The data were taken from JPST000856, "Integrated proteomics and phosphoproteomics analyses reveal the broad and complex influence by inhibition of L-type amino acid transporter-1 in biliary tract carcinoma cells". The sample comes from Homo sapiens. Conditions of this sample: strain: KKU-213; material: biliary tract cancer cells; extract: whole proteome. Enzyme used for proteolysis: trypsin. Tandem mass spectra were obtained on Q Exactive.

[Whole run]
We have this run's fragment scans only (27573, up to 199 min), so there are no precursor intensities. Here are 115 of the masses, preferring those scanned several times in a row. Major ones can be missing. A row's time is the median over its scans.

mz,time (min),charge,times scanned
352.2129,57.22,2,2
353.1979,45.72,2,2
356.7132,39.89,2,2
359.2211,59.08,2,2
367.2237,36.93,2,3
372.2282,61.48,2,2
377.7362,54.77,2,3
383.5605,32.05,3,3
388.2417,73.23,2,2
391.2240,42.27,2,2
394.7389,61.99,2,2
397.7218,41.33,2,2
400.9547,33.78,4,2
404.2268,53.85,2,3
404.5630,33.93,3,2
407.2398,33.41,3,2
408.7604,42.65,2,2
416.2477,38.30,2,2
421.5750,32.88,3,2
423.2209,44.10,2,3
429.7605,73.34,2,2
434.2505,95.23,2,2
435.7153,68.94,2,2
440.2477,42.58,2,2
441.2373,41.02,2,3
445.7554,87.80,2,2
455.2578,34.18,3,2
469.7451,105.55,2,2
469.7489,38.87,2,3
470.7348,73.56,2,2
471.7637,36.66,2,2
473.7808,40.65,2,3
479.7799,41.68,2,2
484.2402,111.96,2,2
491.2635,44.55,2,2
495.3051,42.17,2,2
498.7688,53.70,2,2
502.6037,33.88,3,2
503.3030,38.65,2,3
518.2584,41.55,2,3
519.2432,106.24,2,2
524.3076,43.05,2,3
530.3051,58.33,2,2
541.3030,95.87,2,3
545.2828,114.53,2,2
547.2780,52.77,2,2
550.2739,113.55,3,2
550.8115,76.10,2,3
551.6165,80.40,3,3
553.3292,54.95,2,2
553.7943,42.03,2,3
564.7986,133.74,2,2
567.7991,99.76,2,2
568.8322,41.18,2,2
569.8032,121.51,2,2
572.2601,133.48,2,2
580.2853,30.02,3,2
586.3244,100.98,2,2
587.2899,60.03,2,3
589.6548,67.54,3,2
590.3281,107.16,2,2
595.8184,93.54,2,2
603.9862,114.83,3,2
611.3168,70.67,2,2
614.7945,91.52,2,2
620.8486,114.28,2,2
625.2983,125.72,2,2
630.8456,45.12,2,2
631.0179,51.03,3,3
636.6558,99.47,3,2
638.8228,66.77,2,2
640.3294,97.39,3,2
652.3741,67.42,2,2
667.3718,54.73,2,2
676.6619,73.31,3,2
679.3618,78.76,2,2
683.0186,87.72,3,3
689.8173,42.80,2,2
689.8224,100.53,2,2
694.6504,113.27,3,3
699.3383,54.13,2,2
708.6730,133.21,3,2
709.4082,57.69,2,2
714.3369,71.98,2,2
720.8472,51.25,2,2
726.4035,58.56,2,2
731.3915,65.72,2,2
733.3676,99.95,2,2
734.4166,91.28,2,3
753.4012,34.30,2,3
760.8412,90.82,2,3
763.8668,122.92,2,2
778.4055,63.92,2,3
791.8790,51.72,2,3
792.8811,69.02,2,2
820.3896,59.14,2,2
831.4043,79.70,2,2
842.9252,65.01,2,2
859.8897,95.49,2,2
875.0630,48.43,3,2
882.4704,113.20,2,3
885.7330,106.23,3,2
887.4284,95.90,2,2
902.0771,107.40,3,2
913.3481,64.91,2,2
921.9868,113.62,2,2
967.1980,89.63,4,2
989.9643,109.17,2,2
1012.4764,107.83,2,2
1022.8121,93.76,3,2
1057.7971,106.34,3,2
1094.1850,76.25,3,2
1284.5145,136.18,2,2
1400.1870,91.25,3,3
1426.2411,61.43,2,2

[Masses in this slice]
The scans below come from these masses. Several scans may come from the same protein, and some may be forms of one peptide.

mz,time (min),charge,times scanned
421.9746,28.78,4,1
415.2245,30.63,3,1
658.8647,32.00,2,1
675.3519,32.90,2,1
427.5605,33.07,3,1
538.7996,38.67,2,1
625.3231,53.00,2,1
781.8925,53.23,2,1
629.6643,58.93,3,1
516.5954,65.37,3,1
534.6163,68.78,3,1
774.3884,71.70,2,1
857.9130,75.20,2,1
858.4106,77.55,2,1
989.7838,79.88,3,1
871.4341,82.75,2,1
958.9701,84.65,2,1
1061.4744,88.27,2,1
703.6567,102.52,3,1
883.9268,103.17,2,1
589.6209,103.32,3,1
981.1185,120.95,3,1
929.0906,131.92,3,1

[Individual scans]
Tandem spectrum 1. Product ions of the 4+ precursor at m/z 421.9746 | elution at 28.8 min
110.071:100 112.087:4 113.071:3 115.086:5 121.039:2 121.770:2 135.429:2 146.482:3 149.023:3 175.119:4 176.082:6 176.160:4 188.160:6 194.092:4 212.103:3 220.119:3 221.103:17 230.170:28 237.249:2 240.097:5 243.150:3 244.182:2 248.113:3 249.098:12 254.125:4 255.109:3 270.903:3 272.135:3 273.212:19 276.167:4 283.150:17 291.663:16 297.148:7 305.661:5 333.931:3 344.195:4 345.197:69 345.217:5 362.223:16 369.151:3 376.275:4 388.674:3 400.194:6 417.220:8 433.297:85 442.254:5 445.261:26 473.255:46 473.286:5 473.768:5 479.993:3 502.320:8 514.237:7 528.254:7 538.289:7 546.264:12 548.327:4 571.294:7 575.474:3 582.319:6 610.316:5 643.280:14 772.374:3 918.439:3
Explained peaks: 376.275: y1 +K[TMT6plex], 433.297: y2 +G, 548.327: y3 +N[Deamidated], 473.768: y6++ +QNR, 538.289: y7++ +E, 345.197: b1 +[TMT6plex]-D, 473.255: b2 +Q, 610.316: b3 +H, 305.661: b3++, 297.148: b3-NH3++, 445.261: a2, 582.319: a3, 272.135: int. RN[Deamidated], 514.237: int. QNRN[Deamidated], 528.254: int. EQNR, 110.071: immonium H, 112.087: immonium R-NH3, 230.170: cleaved tag
Likeliest peptide: [TMT6plex]-DQHEQNRN[Deamidated]GK[TMT6plex] - 0.98

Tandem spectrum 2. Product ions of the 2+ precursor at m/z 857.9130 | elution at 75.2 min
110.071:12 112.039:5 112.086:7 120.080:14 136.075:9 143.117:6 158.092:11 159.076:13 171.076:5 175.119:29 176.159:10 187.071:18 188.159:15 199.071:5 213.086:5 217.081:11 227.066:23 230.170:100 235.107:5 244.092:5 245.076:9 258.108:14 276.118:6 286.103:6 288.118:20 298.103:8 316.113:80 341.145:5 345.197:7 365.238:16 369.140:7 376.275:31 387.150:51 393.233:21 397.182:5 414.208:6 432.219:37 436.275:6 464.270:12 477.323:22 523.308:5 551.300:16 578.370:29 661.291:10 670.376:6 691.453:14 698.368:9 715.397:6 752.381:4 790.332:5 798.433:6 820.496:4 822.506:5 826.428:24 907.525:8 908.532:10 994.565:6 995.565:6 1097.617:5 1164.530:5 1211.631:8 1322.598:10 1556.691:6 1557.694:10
Explained peaks: 175.119: y1 +R, 432.219: y3 +QE, 661.291: y5 +ND, 790.332: y6 +E, 1164.530: y9 +FQV, 1322.598: y11 +AS, 393.233: b1 +[TMT6plex]-Y, 464.270: b2 +A, 551.300: b3 +S, 698.368: b4 +F, 826.428: b5 +Q, 158.092: y1-NH3, 414.208: y3-H2O, 365.238: a1, 436.275: a2, 523.308: a3, 670.376: a4, 798.433: a5, 112.086: immonium R-NH3, 120.080: immonium F, 136.075: immonium Y, 230.170: cleaved tag
Likeliest peptide: [TMT6plex]-YASFQVENDQER - 0.99

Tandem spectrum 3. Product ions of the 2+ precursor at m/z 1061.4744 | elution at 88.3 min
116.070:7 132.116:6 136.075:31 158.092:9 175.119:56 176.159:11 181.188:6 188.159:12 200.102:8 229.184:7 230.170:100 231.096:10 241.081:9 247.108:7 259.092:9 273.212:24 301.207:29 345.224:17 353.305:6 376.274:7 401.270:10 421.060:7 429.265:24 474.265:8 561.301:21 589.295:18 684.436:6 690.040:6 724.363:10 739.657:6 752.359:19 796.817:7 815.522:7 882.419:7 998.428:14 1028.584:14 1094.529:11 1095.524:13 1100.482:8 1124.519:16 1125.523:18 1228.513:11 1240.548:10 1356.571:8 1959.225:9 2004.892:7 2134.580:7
Explained peaks: 175.119: y1 +R, 345.224: y3 +AV, 474.265: y4 +E, 1124.519: y9, 301.207: b1 +[TMT6plex]-A, 429.265: b2 +Q, 589.295: b3 +C[Carbamidomethyl], 752.359: b4 +Y, 998.428: b6 +MD, 1228.513: b8 +TE, 1356.571: b9 +Q, 158.092: y1-NH3, 273.212: a1, 401.270: a2, 561.301: a3, 724.363: a4, 231.096: int. TE, 241.081: int. EE-H2O, 259.092: int. EE, 136.075: immonium Y, 230.170: cleaved tag, 1125.523: y9 iso1
Likeliest peptide: [TMT6plex]-AQC[Carbamidomethyl]YMDTEQYEEAVR - 0.99

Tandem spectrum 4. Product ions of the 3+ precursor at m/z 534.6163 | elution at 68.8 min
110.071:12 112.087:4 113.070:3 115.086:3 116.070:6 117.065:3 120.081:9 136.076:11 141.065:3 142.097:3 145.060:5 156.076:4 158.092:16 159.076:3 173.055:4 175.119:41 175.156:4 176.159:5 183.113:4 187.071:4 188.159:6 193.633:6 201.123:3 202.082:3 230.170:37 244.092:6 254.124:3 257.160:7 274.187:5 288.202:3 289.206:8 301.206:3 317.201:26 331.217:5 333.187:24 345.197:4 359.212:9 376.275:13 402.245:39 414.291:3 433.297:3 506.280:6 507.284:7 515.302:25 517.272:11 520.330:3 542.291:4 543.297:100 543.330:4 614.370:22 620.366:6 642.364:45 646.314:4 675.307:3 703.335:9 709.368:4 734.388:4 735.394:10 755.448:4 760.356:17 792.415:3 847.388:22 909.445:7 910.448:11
Explained peaks: 175.119: y1 +R, 274.187: y2 +V, 402.245: y4 +GA, 517.272: y5 +D, 646.314: y6 +E, 703.335: y7 +G, 760.356: y8 +G, 847.388: y9 +S, 317.201: b1 +[TMT6plex]-S, 543.297: b3 +PE, 642.364: b4 +V, 755.448: b5 +L, 158.092: y1-NH3, 257.160: y2-NH3, 289.206: a1, 515.302: a3, 614.370: a4, 117.065: int. SG-CO, 145.060: int. SG, 159.076: int. GE-CO, 173.055: int. DG, 183.113: int. LS-H2O, 187.071: int. GE, 201.123: int. LS, 202.082: int. SGG, 244.092: int. GGE, 112.087: immonium R-NH3, 230.170: cleaved tag
Likeliest peptide: [TMT6plex]-SPEVLSGGEDGAVR - 0.99

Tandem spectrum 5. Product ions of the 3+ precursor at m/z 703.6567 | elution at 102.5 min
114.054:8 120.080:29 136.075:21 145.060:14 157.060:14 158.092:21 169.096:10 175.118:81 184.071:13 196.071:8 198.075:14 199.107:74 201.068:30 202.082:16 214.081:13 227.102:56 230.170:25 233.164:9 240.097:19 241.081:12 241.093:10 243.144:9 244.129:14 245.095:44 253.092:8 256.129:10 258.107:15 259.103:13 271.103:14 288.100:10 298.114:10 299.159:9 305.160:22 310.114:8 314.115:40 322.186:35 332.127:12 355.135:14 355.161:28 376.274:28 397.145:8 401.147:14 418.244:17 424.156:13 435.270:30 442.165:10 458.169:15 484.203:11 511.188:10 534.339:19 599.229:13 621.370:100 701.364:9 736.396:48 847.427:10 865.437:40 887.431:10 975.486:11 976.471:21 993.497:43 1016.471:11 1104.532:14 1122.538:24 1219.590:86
Explained peaks: 175.118: y1 +R, 322.186: y2 +F, 435.270: y3 +L, 534.339: y4 +V, 621.370: y5 +S, 736.396: y6 +D, 865.437: y7 +E, 993.497: y8 +Q, 1122.538: y9 +E, 1219.590: y10 +P, 114.054: b1 +[Acetyl]-A, 245.095: b2 +M, 332.127: b3 +S, 158.092: y1-NH3, 305.160: y2-NH3, 418.244: y3-NH3, 847.427: y7-H2O, 975.486: y8-H2O, 976.471: y8-NH3, 1104.532: y9-H2O, 314.115: b3-H2O, 401.147: b4-H2O, 458.169: b5-H2O, 145.060: int. SG, 184.071: int. SGG-H2O, 199.107: int. PE-CO, 202.082: int. SGG, 227.102: int. PE, 240.097: int. EQ-H2O, 258.107: int. EQ, 259.103: int. GGSG, 355.161: int. PEQ, 484.203: int. PEQE, 599.229: int. PEQED, 120.080: immonium F
Likeliest peptide: [Acetyl]-AMSSGGSGGGVPEQEDSVLFR - 0.99

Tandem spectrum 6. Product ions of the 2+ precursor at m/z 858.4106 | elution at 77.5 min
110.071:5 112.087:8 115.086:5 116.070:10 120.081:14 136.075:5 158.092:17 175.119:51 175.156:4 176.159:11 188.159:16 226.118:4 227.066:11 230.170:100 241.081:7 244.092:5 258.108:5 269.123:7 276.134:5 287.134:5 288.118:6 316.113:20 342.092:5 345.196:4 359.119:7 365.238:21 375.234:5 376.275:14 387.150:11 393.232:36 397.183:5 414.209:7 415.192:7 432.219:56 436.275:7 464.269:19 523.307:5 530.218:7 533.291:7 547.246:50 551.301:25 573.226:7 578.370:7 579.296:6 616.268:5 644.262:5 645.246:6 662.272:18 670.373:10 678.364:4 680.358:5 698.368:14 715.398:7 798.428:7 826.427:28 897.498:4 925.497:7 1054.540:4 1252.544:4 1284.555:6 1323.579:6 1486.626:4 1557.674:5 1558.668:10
Relative to scan 2, the neutral mass is about 1.00 Da heavier. Recurring here: that scan's b1, b2, b3, b4, b5, y1 and y3. Shifted by that mass: scan 2's y5 to 662.272, y11 to 1323.579.
Explained peaks: 175.119: y1 +R, 432.219: y3 +QE, 547.246: y4 +D, 662.272: y5 +N[Deamidated], 1252.544: y10, 1323.579: y11 +A, 393.232: b1 +[TMT6plex]-Y, 464.269: b2 +A, 551.301: b3 +S, 698.368: b4 +F, 826.427: b5 +Q, 925.497: b6 +V, 1054.540: b7 +E, 158.092: y1-NH3, 287.134: y2-NH3, 414.209: y3-H2O, 415.192: y3-NH3, 530.218: y4-NH3, 644.262: y5-H2O, 645.246: y5-NH3, 533.291: b3-H2O, 680.358: b4-H2O, 365.238: a1, 436.275: a2, 523.307: a3, 670.373: a4, 798.428: a5, 897.498: a6, 244.092: int. DQ, 258.108: int. QE, 276.134: int. FQ, 359.119: int. N[Deamidated]DQ, 112.087: immonium R-NH3, 120.081: immonium F, 136.075: immonium Y, 230.170: cleaved tag
Likeliest peptide: [TMT6plex]-YASFQVEN[Deamidated]DQER - 0.99

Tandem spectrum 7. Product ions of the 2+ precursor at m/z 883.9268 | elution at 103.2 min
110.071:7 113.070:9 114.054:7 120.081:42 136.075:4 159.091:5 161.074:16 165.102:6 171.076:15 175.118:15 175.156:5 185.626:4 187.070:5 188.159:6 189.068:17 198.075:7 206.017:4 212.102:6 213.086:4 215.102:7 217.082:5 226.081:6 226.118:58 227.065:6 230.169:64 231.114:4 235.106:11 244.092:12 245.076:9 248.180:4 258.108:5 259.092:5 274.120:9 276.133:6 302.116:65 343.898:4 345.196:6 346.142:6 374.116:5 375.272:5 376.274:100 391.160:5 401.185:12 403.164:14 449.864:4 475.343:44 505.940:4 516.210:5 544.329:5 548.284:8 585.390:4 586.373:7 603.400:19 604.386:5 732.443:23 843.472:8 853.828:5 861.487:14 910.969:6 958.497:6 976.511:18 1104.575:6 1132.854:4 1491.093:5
Explained peaks: 376.274: y1 +K[TMT6plex], 475.343: y2 +V, 603.400: y3 +Q, 732.443: y4 +E, 861.487: y5 +E, 976.511: y6 +D, 1104.575: y7 +Q, 114.054: b1 +[Acetyl]-A, 171.076: b2 +G, 302.116: b3 +M, 401.185: b4 +V, 516.210: b5 +D, 585.390: y3-H2O, 586.373: y3-NH3, 843.472: y5-H2O, 958.497: y6-H2O, 274.120: a3, 161.074: int. GM-CO, 189.068: int. GM, 215.102: int. VD, 217.082: int. DE-CO, 227.065: int. DE-H2O, 231.114: int. MV, 244.092: int. QD, 245.076: int. DE, 258.108: int. EQ, 259.092: int. EE, 276.133: int. FQ, 346.142: int. MVD, 374.116: int. DEE, 391.160: int. DFQ, 403.164: int. GMVD, 120.081: immonium F, 230.169: cleaved tag
Likeliest peptide: [Acetyl]-AGMVDFQDEEQVK[TMT6plex] - 0.99

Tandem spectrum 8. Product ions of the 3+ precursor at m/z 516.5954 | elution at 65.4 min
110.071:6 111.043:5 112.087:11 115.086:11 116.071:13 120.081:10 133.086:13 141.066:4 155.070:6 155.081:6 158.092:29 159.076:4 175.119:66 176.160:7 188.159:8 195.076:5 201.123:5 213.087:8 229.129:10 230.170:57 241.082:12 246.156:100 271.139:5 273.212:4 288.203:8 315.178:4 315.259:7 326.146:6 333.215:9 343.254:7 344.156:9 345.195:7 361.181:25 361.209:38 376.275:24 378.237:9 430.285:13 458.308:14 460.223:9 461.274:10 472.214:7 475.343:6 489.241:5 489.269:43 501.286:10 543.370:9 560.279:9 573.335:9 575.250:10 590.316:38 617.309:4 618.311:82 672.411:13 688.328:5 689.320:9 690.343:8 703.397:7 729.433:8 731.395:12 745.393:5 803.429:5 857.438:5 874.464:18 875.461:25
Explained peaks: 175.119: y1 +R, 246.156: y2 +A, 361.181: y3 +N[Deamidated], 489.241: y4 +Q, 560.279: y5 +A, 689.320: y6 +E, 361.209: b1 +[TMT6plex]-M, 489.269: b2 +Q, 618.311: b3 +E, 731.395: b4 +L, 158.092: y1-NH3, 229.129: y2-NH3, 344.156: y3-NH3, 472.214: y4-NH3, 333.215: a1, 461.274: a2, 590.316: a3, 703.397: a4, 112.087: immonium R-NH3, 230.170: cleaved tag
Likeliest peptide: [TMT6plex]-MQELQEAQN[Deamidated]AR - 0.99

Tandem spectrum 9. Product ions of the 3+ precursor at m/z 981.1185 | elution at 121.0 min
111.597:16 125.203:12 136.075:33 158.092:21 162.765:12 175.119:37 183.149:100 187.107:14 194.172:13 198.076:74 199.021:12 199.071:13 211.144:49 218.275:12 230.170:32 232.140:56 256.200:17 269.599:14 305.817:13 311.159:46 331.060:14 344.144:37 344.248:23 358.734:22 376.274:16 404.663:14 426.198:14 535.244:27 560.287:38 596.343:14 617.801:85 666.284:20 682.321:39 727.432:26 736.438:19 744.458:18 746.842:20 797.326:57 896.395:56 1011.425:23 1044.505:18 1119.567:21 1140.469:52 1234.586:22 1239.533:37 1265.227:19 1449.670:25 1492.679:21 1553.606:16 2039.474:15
Explained peaks: 175.119: y1 +R, 232.140: y2 +G, 535.244: y5 +SSE, 666.284: y6 +M, 797.326: y7 +M, 896.395: y8 +V, 1011.425: y9 +D, 1140.469: y10 +E, 1239.533: y11 +V, 1449.670: y13 +PI, 744.458: b5, 1119.567: b8 +MED, 560.287: b8++, 1234.586: b9 +D, 617.801: b9++, 682.321: b10++ +E, 1492.679: b11 +E, 746.842: b11++, 158.092: y1-NH3, 727.432: b5-NH3, 183.149: int. PI-CO, 211.144: int. PI, 344.144: int. VED, 230.170: cleaved tag
Likeliest peptide: [TMT6plex]-RGTSLMEDDEEPIVEDVMMSSEGR - 0.99

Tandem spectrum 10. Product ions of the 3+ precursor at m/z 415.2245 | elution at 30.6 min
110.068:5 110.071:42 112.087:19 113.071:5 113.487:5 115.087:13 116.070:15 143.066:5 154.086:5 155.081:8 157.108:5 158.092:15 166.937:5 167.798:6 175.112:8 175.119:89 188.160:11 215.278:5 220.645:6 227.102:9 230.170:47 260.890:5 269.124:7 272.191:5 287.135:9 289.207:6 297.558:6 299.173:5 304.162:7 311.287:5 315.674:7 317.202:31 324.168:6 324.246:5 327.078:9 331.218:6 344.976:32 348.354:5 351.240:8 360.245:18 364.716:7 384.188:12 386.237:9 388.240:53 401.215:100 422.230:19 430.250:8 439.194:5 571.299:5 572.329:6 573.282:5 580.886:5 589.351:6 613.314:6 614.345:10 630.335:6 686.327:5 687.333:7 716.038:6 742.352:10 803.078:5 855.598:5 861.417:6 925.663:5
Explained peaks: 175.119: y1 +R, 304.162: y2 +E, 401.215: y3 +P, 317.202: b1 +[TMT6plex]-S, 388.240: b2 +A, 572.329: b4 +PS, 364.716: b5++ +R, 422.230: b6++ +D, 157.108: y1-H2O, 158.092: y1-NH3, 287.135: y2-NH3, 384.188: y3-NH3, 742.352: y6-NH3, 289.207: a1, 360.245: a2, 227.102: int. PE, 112.087: immonium R-NH3, 230.170: cleaved tag
Likeliest peptide: [TMT6plex]-SAPSRDPER - 0.99

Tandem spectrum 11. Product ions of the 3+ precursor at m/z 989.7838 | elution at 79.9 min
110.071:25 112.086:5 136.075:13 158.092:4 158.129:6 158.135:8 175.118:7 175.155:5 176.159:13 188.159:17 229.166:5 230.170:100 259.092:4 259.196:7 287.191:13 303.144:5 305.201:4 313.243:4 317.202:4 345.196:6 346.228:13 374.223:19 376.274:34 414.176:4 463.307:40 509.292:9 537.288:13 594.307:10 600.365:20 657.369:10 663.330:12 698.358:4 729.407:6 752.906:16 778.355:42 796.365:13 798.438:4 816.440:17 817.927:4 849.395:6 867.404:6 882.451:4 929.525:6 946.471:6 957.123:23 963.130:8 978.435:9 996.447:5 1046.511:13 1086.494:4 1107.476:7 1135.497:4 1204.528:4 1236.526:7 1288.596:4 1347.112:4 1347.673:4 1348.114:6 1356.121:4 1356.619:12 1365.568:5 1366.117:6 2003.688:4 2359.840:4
Explained peaks: 376.274: y1 +K[TMT6plex], 463.307: y2 +S, 600.365: y3 +H, 729.407: y4 +E, 816.440: y5 +S, 929.525: y6 +L, 752.906: y10++, 946.471: y13++ +EEE, 1046.511: y15++ +AE, 287.191: b1 +[TMT6plex]-G, 374.223: b2 +S, 537.288: b3 +Y, 594.307: b4 +G, 663.330: b5-H3PO4, 778.355: b6-H3PO4, 849.395: b7-H3PO4, 978.435: b8-H3PO4, 1107.476: b9-H3PO4, 1236.526: b10-H3PO4, 1365.568: b11-H3PO4, 1135.497: b18-H3PO4++, 259.196: a1, 346.228: a2, 509.292: a3, 957.123: p-H3PO4+++, 259.092: int. EE, 110.071: immonium H, 112.086: immonium R-NH3, 136.075: immonium Y, 230.170: cleaved tag
Likeliest peptide: [TMT6plex]-GSYGS[Phospho]DAEEEEYRQQLSEHSK[TMT6plex] - 0.99

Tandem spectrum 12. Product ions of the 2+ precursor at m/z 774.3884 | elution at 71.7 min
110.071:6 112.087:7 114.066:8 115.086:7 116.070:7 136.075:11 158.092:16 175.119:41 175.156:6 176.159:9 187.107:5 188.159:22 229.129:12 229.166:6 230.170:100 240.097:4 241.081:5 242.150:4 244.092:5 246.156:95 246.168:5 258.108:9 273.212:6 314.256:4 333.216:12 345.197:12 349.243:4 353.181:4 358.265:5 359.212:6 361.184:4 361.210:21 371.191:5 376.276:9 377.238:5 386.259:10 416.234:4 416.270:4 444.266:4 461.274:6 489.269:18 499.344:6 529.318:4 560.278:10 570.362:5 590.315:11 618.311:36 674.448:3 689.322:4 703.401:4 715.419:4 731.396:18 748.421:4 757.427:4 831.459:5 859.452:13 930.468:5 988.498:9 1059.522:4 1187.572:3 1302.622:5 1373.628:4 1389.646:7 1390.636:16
The same neutral mass as scan 8, in a different charge state, but 6 min later. Shared peaks include scan 8's b2, b3, b4, y1, y2, y3, y5 and y6.
Explained peaks: 175.119: y1 +R, 246.156: y2 +A, 361.184: y3 +N[Deamidated], 560.278: y5 +AQ, 689.322: y6 +E, 930.468: y8 +LQ, 361.210: b1 +[TMT6plex]-M, 489.269: b2 +Q, 618.311: b3 +E, 731.396: b4 +L, 859.452: b5 +Q, 988.498: b6 +E, 1059.522: b7 +A, 1302.622: b9 +QN[Deamidated], 158.092: y1-NH3, 229.129: y2-NH3, 333.216: a1, 461.274: a2, 590.315: a3, 703.401: a4, 831.459: a5, 240.097: int. QE-H2O, 242.150: int. LQ, 244.092: int. QN[Deamidated], 258.108: int. QE, 353.181: int. QEL-H2O, 371.191: int. QEL, 112.087: immonium R-NH3, 230.170: cleaved tag
Likeliest peptide: [TMT6plex]-MQELQEAQN[Deamidated]AR - 0.99

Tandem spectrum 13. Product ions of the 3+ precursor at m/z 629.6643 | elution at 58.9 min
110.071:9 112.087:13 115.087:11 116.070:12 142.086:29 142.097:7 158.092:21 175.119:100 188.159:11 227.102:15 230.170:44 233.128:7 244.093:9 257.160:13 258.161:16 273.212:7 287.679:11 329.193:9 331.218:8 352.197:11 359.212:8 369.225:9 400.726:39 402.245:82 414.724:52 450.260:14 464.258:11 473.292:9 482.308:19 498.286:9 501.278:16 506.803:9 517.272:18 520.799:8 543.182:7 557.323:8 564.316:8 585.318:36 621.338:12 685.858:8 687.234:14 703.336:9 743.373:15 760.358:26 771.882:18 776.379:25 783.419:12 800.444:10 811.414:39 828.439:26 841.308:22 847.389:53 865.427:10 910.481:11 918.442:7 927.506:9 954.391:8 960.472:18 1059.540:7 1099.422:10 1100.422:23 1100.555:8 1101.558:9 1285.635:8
Compared with scan 4, this peptide measures about 285.14 Da heavier. Shared peaks include scan 4's y1, y4, y5, y7, y8 and y9. Shifted by that mass: that scan's b3 to 828.439 (b5 here), b4 to 927.506 (b6 here).
Explained peaks: 175.119: y1 +R, 402.245: y4 +GAV, 517.272: y5 +D, 703.336: y7 +GE, 760.358: y8 +G, 847.389: y9 +S, 960.472: y10 +L, 1059.540: y11 +V, 1285.635: y13 +PE, 359.212: b1 +[TMT6plex]-E, 258.161: b2++ +R, 828.439: b5 +SPE, 414.724: b5++, 927.506: b6 +V, 464.258: b6++, 520.799: b7++ +L, 564.316: b8++ +S, 621.338: b10++ +GG, 685.858: b11++ +E, 743.373: b12++ +D, 771.882: b13++ +G, 158.092: y1-NH3, 257.160: y2-NH3, 498.286: b2-NH3, 585.318: b3-NH3, 811.414: b5-NH3, 910.481: b6-NH3, 331.218: a1, 800.444: a5, 227.102: int. PE, 244.093: int. GGE, 112.087: immonium R-NH3, 230.170: cleaved tag
Likeliest peptide: [TMT6plex]-ERSPEVLSGGEDGAVR - 0.99

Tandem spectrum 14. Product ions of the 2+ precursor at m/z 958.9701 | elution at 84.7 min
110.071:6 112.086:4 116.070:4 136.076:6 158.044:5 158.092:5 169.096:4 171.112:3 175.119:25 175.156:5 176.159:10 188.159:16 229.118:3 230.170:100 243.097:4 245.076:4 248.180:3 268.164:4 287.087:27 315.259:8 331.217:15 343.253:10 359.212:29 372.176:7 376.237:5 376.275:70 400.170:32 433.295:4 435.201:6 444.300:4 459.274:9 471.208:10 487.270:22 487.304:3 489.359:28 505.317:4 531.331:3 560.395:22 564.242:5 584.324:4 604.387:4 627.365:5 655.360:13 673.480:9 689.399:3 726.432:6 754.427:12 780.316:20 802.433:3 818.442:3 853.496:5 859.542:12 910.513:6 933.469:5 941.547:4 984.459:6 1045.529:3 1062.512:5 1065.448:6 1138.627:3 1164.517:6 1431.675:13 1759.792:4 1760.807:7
Explained peaks: 175.119: y1 +R, 984.459: y8, 343.253: b1 +[TMT6plex]-L, 444.300: b2 +T, 531.331: b3 +S, 689.399: b5 +SA, 818.442: b6 +E, 933.469: b7 +D, 1062.512: b8 +E, 158.092: y1-NH3, 315.259: a1, 112.086: immonium R-NH3, 136.076: immonium Y, 230.170: cleaved tag
Likeliest peptide: [TMT6plex]-LTSSAEDEVETTYSR - 0.90

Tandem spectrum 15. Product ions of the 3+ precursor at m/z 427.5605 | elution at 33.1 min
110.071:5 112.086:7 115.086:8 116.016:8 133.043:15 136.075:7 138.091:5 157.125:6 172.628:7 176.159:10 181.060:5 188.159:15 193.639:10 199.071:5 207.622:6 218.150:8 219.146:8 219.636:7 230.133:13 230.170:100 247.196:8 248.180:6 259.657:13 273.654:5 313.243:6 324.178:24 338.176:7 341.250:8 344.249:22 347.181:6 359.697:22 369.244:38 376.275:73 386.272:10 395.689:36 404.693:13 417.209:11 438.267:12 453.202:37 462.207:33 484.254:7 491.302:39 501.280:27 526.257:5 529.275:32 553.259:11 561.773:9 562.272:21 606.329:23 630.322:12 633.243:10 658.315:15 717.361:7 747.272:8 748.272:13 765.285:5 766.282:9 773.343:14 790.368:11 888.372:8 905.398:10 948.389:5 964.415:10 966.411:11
Explained peaks: no assignments
Likeliest peptide: unknown

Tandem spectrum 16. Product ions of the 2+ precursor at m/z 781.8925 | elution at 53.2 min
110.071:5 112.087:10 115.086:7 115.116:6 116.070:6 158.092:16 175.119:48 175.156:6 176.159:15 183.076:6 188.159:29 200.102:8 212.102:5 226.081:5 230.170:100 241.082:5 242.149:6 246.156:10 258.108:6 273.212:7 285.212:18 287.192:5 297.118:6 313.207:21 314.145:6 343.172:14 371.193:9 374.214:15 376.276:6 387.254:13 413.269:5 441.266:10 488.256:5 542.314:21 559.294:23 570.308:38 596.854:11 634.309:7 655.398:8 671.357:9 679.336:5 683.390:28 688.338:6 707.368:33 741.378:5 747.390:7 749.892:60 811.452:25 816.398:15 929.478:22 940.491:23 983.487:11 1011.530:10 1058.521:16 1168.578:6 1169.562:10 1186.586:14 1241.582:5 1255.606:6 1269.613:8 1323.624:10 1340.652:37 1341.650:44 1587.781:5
Explained peaks: 175.119: y1 +R, 246.156: y2 +A, 488.256: y4 +QN, 559.294: y5 +A, 688.338: y6 +E, 816.398: y7 +Q, 929.478: y8 +L, 1058.521: y9 +E, 1186.586: y10 +Q, 634.309: b3 +[TMT6plex]-M[Oxidation]QE, 747.390: b4 +L, 158.092: y1-NH3, 343.172: y3-NH3, 1168.578: y10-H2O, 1169.562: y10-NH3, 441.266: b2-CH4SO, 570.308: b3-CH4SO, 683.390: b4-CH4SO, 811.452: b5-CH4SO, 940.491: b6-CH4SO, 1011.530: b7-CH4SO, 749.892: p-CH4SO++, 314.145: int. AQN, 371.193: int. QEL, 112.087: immonium R-NH3, 230.170: cleaved tag
Likeliest peptide: [TMT6plex]-M[Oxidation]QELQEAQNAR - 0.99

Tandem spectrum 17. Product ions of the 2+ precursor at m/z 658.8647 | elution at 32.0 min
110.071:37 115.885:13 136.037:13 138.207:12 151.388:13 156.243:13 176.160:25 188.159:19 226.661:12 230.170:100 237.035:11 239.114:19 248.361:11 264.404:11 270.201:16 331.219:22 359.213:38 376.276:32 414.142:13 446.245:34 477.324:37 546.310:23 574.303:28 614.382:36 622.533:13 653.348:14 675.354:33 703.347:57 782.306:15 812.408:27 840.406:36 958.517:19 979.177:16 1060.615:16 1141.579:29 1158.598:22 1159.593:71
Explained peaks: 376.276: y1 +K[TMT6plex], 477.324: y2 +T, 614.382: y3 +H, 958.517: y6 +SQE, 359.213: b1 +[TMT6plex]-E, 446.245: b2 +S, 574.303: b3 +Q, 703.347: b4 +E, 840.406: b5 +H, 331.219: a1, 546.310: a3, 675.354: a4, 812.408: a5, 239.114: int. HT, 110.071: immonium H, 230.170: cleaved tag
Likeliest peptide: [TMT6plex]-ESQEHTK[TMT6plex] - 0.99

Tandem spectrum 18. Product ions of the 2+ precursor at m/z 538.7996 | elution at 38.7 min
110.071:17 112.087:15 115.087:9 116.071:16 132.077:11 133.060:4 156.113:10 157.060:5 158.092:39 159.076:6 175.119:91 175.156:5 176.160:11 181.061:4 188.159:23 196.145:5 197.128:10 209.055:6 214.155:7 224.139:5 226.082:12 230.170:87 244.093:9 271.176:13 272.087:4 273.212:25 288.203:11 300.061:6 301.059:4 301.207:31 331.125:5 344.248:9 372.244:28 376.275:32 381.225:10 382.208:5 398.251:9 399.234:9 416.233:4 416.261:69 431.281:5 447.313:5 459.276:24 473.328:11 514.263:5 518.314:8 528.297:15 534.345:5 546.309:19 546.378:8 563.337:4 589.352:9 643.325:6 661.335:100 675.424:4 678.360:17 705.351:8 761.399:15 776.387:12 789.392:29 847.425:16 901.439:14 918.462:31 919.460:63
Explained peaks: 175.119: y1 +R, 288.203: y2 +L, 416.261: y3 +Q, 705.351: y6 +SSD, 776.387: y7 +A, 301.207: b1 +[TMT6plex]-A, 372.244: b2 +A, 459.276: b3 +S, 546.309: b4 +S, 661.335: b5 +D, 789.392: b6 +Q, 158.092: y1-NH3, 271.176: y2-NH3, 398.251: y3-H2O, 399.234: y3-NH3, 514.263: y4-NH3, 528.297: b4-H2O, 643.325: b5-H2O, 273.212: a1, 344.248: a2, 431.281: a3, 518.314: a4, 761.399: a6, 159.076: int. AS, 244.093: int. DQ, 331.125: int. SDQ, 112.087: immonium R-NH3, 230.170: cleaved tag
Likeliest peptide: [TMT6plex]-AASSDQLR - 0.99

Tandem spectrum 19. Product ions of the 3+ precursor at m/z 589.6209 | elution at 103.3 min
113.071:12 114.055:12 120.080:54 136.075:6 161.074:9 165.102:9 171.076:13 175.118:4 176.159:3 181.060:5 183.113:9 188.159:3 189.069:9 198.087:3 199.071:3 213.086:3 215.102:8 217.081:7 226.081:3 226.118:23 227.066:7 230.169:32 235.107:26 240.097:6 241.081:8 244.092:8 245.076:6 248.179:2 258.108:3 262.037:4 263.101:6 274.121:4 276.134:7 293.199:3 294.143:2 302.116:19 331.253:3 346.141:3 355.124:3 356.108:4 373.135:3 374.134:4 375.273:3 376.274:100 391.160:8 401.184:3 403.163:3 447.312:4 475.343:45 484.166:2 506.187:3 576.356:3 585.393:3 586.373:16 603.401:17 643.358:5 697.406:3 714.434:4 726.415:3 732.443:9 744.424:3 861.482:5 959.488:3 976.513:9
Same neutral mass as scan 7, in a different charge state and at about the same time. The peaks in common include that scan's b3, b4, y1, y2, y3, y4, y5 and y6.
Explained peaks: 376.274: y1 +K[TMT6plex], 475.343: y2 +V, 603.401: y3 +Q, 732.443: y4 +E, 861.482: y5 +E, 976.513: y6 +D, 114.055: b1 +[Acetyl]-A, 171.076: b2 +G, 302.116: b3 +M, 401.184: b4 +V, 585.393: y3-H2O, 586.373: y3-NH3, 714.434: y4-H2O, 959.488: y6-NH3, 274.121: a3, 161.074: int. GM-CO, 189.069: int. GM, 215.102: int. VD, 217.081: int. DE-CO, 227.066: int. DE-H2O, 235.107: int. DF-CO, 240.097: int. EQ-H2O, 244.092: int. QD, 245.076: int. DE, 258.108: int. EQ, 263.101: int. DF, 276.134: int. FQ, 346.141: int. MVD, 355.124: int. QDE-H2O, 373.135: int. QDE, 391.160: int. DFQ, 403.163: int. GMVD, 506.187: int. DFQD, 120.080: immonium F, 230.169: cleaved tag
Likeliest peptide: [Acetyl]-AGMVDFQDEEQVK[TMT6plex] - 0.99

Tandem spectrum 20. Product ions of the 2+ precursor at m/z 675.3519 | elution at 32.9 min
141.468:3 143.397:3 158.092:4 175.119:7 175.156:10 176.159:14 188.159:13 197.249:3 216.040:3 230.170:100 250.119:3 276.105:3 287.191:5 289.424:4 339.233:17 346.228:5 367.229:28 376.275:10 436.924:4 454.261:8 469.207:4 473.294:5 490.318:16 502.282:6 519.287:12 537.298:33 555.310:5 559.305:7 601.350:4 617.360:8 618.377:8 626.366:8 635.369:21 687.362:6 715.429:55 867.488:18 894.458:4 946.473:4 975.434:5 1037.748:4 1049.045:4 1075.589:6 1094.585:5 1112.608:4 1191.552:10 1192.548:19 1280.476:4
Explained peaks: 376.275: y1 +K[TMT6plex], 490.318: y2 +N, 618.377: y3 +Q, 715.429: y4 +P, 367.229: b1 +[TMT6plex]-H, 454.261: b2 +S, 473.294: y2-NH3, 601.350: y3-NH3, 537.298: b3-H3PO4, 339.233: a1, 626.366: p-H3PO4++, 230.170: cleaved tag
Likeliest peptide: [TMT6plex]-HST[Phospho]PQNK[TMT6plex] - 0.98

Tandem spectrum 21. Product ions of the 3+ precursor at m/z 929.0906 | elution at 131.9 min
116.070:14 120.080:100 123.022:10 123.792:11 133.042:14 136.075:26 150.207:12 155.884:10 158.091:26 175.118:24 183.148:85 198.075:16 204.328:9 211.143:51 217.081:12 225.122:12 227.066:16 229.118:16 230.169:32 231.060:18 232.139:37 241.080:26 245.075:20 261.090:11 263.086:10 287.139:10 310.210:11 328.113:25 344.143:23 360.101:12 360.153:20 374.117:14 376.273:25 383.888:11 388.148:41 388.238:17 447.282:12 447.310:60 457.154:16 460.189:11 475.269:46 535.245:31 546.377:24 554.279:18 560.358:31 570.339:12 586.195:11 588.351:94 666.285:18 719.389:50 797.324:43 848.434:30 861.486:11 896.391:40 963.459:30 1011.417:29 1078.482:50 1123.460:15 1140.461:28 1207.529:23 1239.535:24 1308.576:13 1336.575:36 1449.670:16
Relative to scan 9, this peptide measures about 156.08 Da lighter. The peaks in common include scan 9's y5, y6, y7, y8, y9, y10, y11 and y13. Moved by the same mass: scan 9's b9 to 1078.482 (b8 here), b11 to 1336.575 (b10 here).
Explained peaks: 175.118: y1 +R, 232.139: y2 +G, 535.245: y5 +SSE, 666.285: y6 +M, 797.324: y7 +M, 896.391: y8 +V, 1011.417: y9 +D, 1140.461: y10 +E, 1239.535: y11 +V, 1449.670: y13 +PI, 388.238: b2 +[TMT6plex]-GT, 475.269: b3 +S, 588.351: b4 +L, 719.389: b5 +M, 848.434: b6 +E, 963.459: b7 +D, 1078.482: b8 +D, 1207.529: b9 +E, 1336.575: b10 +E, 158.091: y1-NH3, 570.339: b4-H2O, 560.358: a4, 1308.576: a10, 183.148: int. PI-CO, 211.143: int. PI, 217.081: int. SE, 227.066: int. ED-H2O, 229.118: int. VE, 231.060: int. DD, 245.075: int. ED, 261.090: int. ME, 263.086: int. MM, 310.210: int. PIV, 344.143: int. VED, 360.101: int. EDD, 374.117: int. DEE, 554.279: int. PIVED, 230.169: cleaved tag
Likeliest peptide: [TMT6plex]-GTSLMEDDEEPIVEDVMMSSEGR - 0.90

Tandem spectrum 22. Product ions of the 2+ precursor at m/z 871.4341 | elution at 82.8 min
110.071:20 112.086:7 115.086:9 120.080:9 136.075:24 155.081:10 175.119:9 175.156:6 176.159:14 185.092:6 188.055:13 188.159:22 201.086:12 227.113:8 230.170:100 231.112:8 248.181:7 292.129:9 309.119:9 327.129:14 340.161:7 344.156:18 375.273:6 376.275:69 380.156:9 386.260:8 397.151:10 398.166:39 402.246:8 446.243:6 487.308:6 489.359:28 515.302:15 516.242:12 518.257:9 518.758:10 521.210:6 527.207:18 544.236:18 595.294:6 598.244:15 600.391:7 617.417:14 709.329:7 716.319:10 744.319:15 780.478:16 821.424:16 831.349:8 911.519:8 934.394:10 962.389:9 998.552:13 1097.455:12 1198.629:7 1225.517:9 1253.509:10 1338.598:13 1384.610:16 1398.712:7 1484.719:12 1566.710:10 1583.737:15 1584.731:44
Explained peaks: no assignments
Likeliest peptide: unassigned

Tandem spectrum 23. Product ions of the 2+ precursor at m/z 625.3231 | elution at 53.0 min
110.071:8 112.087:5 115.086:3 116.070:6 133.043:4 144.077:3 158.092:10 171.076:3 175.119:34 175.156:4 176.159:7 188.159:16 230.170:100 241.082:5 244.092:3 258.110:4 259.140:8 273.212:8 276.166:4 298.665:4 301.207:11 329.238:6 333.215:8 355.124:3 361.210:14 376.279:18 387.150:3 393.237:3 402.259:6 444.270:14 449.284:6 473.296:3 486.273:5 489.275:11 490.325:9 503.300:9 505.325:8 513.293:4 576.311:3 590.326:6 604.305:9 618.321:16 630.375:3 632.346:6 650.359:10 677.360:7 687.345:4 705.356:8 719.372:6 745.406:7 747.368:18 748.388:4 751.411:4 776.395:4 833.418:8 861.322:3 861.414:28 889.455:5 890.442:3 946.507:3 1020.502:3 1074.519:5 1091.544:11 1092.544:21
Explained peaks: 175.119: y1 +R, 276.166: y2 +T, 503.300: y4 +NI, 632.346: y5 +E, 889.455: y7 +QE, 361.210: b1 +[TMT6plex]-M, 489.275: b2 +Q, 618.321: b3 +E, 747.368: b4 +E, 861.414: b5 +N, 158.092: y1-NH3, 259.140: y2-NH3, 486.273: y4-NH3, 333.215: a1, 590.326: a3, 719.372: a4, 833.418: a5
Likeliest peptide: [TMT6plex]-MQEENITR - 0.99

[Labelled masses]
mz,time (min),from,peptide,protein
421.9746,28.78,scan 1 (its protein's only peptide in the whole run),[TMT6plex]-DQHEQNRN[Deamidated]GK[TMT6plex],HELZ (rests on one peptide)
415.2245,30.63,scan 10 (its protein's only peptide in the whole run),[TMT6plex]-SAPSRDPER,MARCHF7 (rests on one peptide)
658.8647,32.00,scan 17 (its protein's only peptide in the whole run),[TMT6plex]-ESQEHTK[TMT6plex],PHAX (rests on one peptide)
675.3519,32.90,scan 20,[TMT6plex]-HST[Phospho]PQNK[TMT6plex],DNTTIP2
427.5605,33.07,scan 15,no label,-
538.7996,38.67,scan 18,[TMT6plex]-AASSDQLR,TJP2
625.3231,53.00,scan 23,[TMT6plex]-MQEENITR,POLR2E
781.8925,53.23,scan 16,[TMT6plex]-M[Oxidation]QELQEAQNAR,TJP2
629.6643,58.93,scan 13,[TMT6plex]-ERSPEVLSGGEDGAVR,THOC6
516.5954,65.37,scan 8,[TMT6plex]-MQELQEAQN[Deamidated]AR,TJP2
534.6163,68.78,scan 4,[TMT6plex]-SPEVLSGGEDGAVR,THOC6
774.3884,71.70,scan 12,[TMT6plex]-MQELQEAQN[Deamidated]AR,TJP2
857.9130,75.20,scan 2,[TMT6plex]-YASFQVENDQER,SEC24C
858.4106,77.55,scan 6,[TMT6plex]-YASFQVEN[Deamidated]DQER,SEC24C
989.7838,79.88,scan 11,[TMT6plex]-GSYGS[Phospho]DAEEEEYRQQLSEHSK[TMT6plex],TJP2
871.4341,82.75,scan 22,no label,-
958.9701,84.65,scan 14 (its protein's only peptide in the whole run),[TMT6plex]-LTSSAEDEVETTYSR,HELZ (rests on one peptide)
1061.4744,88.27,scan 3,[TMT6plex]-AQC[Carbamidomethyl]YMDTEQYEEAVR,DNAJC7
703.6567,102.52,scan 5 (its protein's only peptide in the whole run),[Acetyl]-AMSSGGSGGGVPEQEDSVLFR,SMN1 (rests on one peptide)
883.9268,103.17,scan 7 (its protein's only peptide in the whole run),[Acetyl]-AGMVDFQDEEQVK[TMT6plex],COA7 (rests on one peptide)
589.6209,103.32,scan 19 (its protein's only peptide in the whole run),[Acetyl]-AGMVDFQDEEQVK[TMT6plex],COA7 (rests on one peptide)
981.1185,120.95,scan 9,[TMT6plex]-RGTSLMEDDEEPIVEDVMMSSEGR,STAG2
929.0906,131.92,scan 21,[TMT6plex]-GTSLMEDDEEPIVEDVMMSSEGR,STAG2

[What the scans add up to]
- Scans 1 and 14: 2 peptides of Probable helicase with zinc finger domain (HELZ, P42694). These scans cover residues 1272-1281 and 1561-1575 of its 1942 residues.
- Scans 4 and 13: 2 peptides of THO complex subunit 6 (THOC6, Q86W42). These scans cover residues 178-193 of its 341 residues.
- Scans 8, 11, 12, 16 and 18: 3 peptides of Tight junction protein 2 (TJP2, Q9UDY2). These scans cover residues 976-983, 1097-1107 and 1155-1175 of its 1190 residues.
- Scans 9 and 21: 2 peptides of Cohesin subunit SA-2 (STAG2, Q8N3U4). These scans cover residues 1158-1181 of its 1231 residues.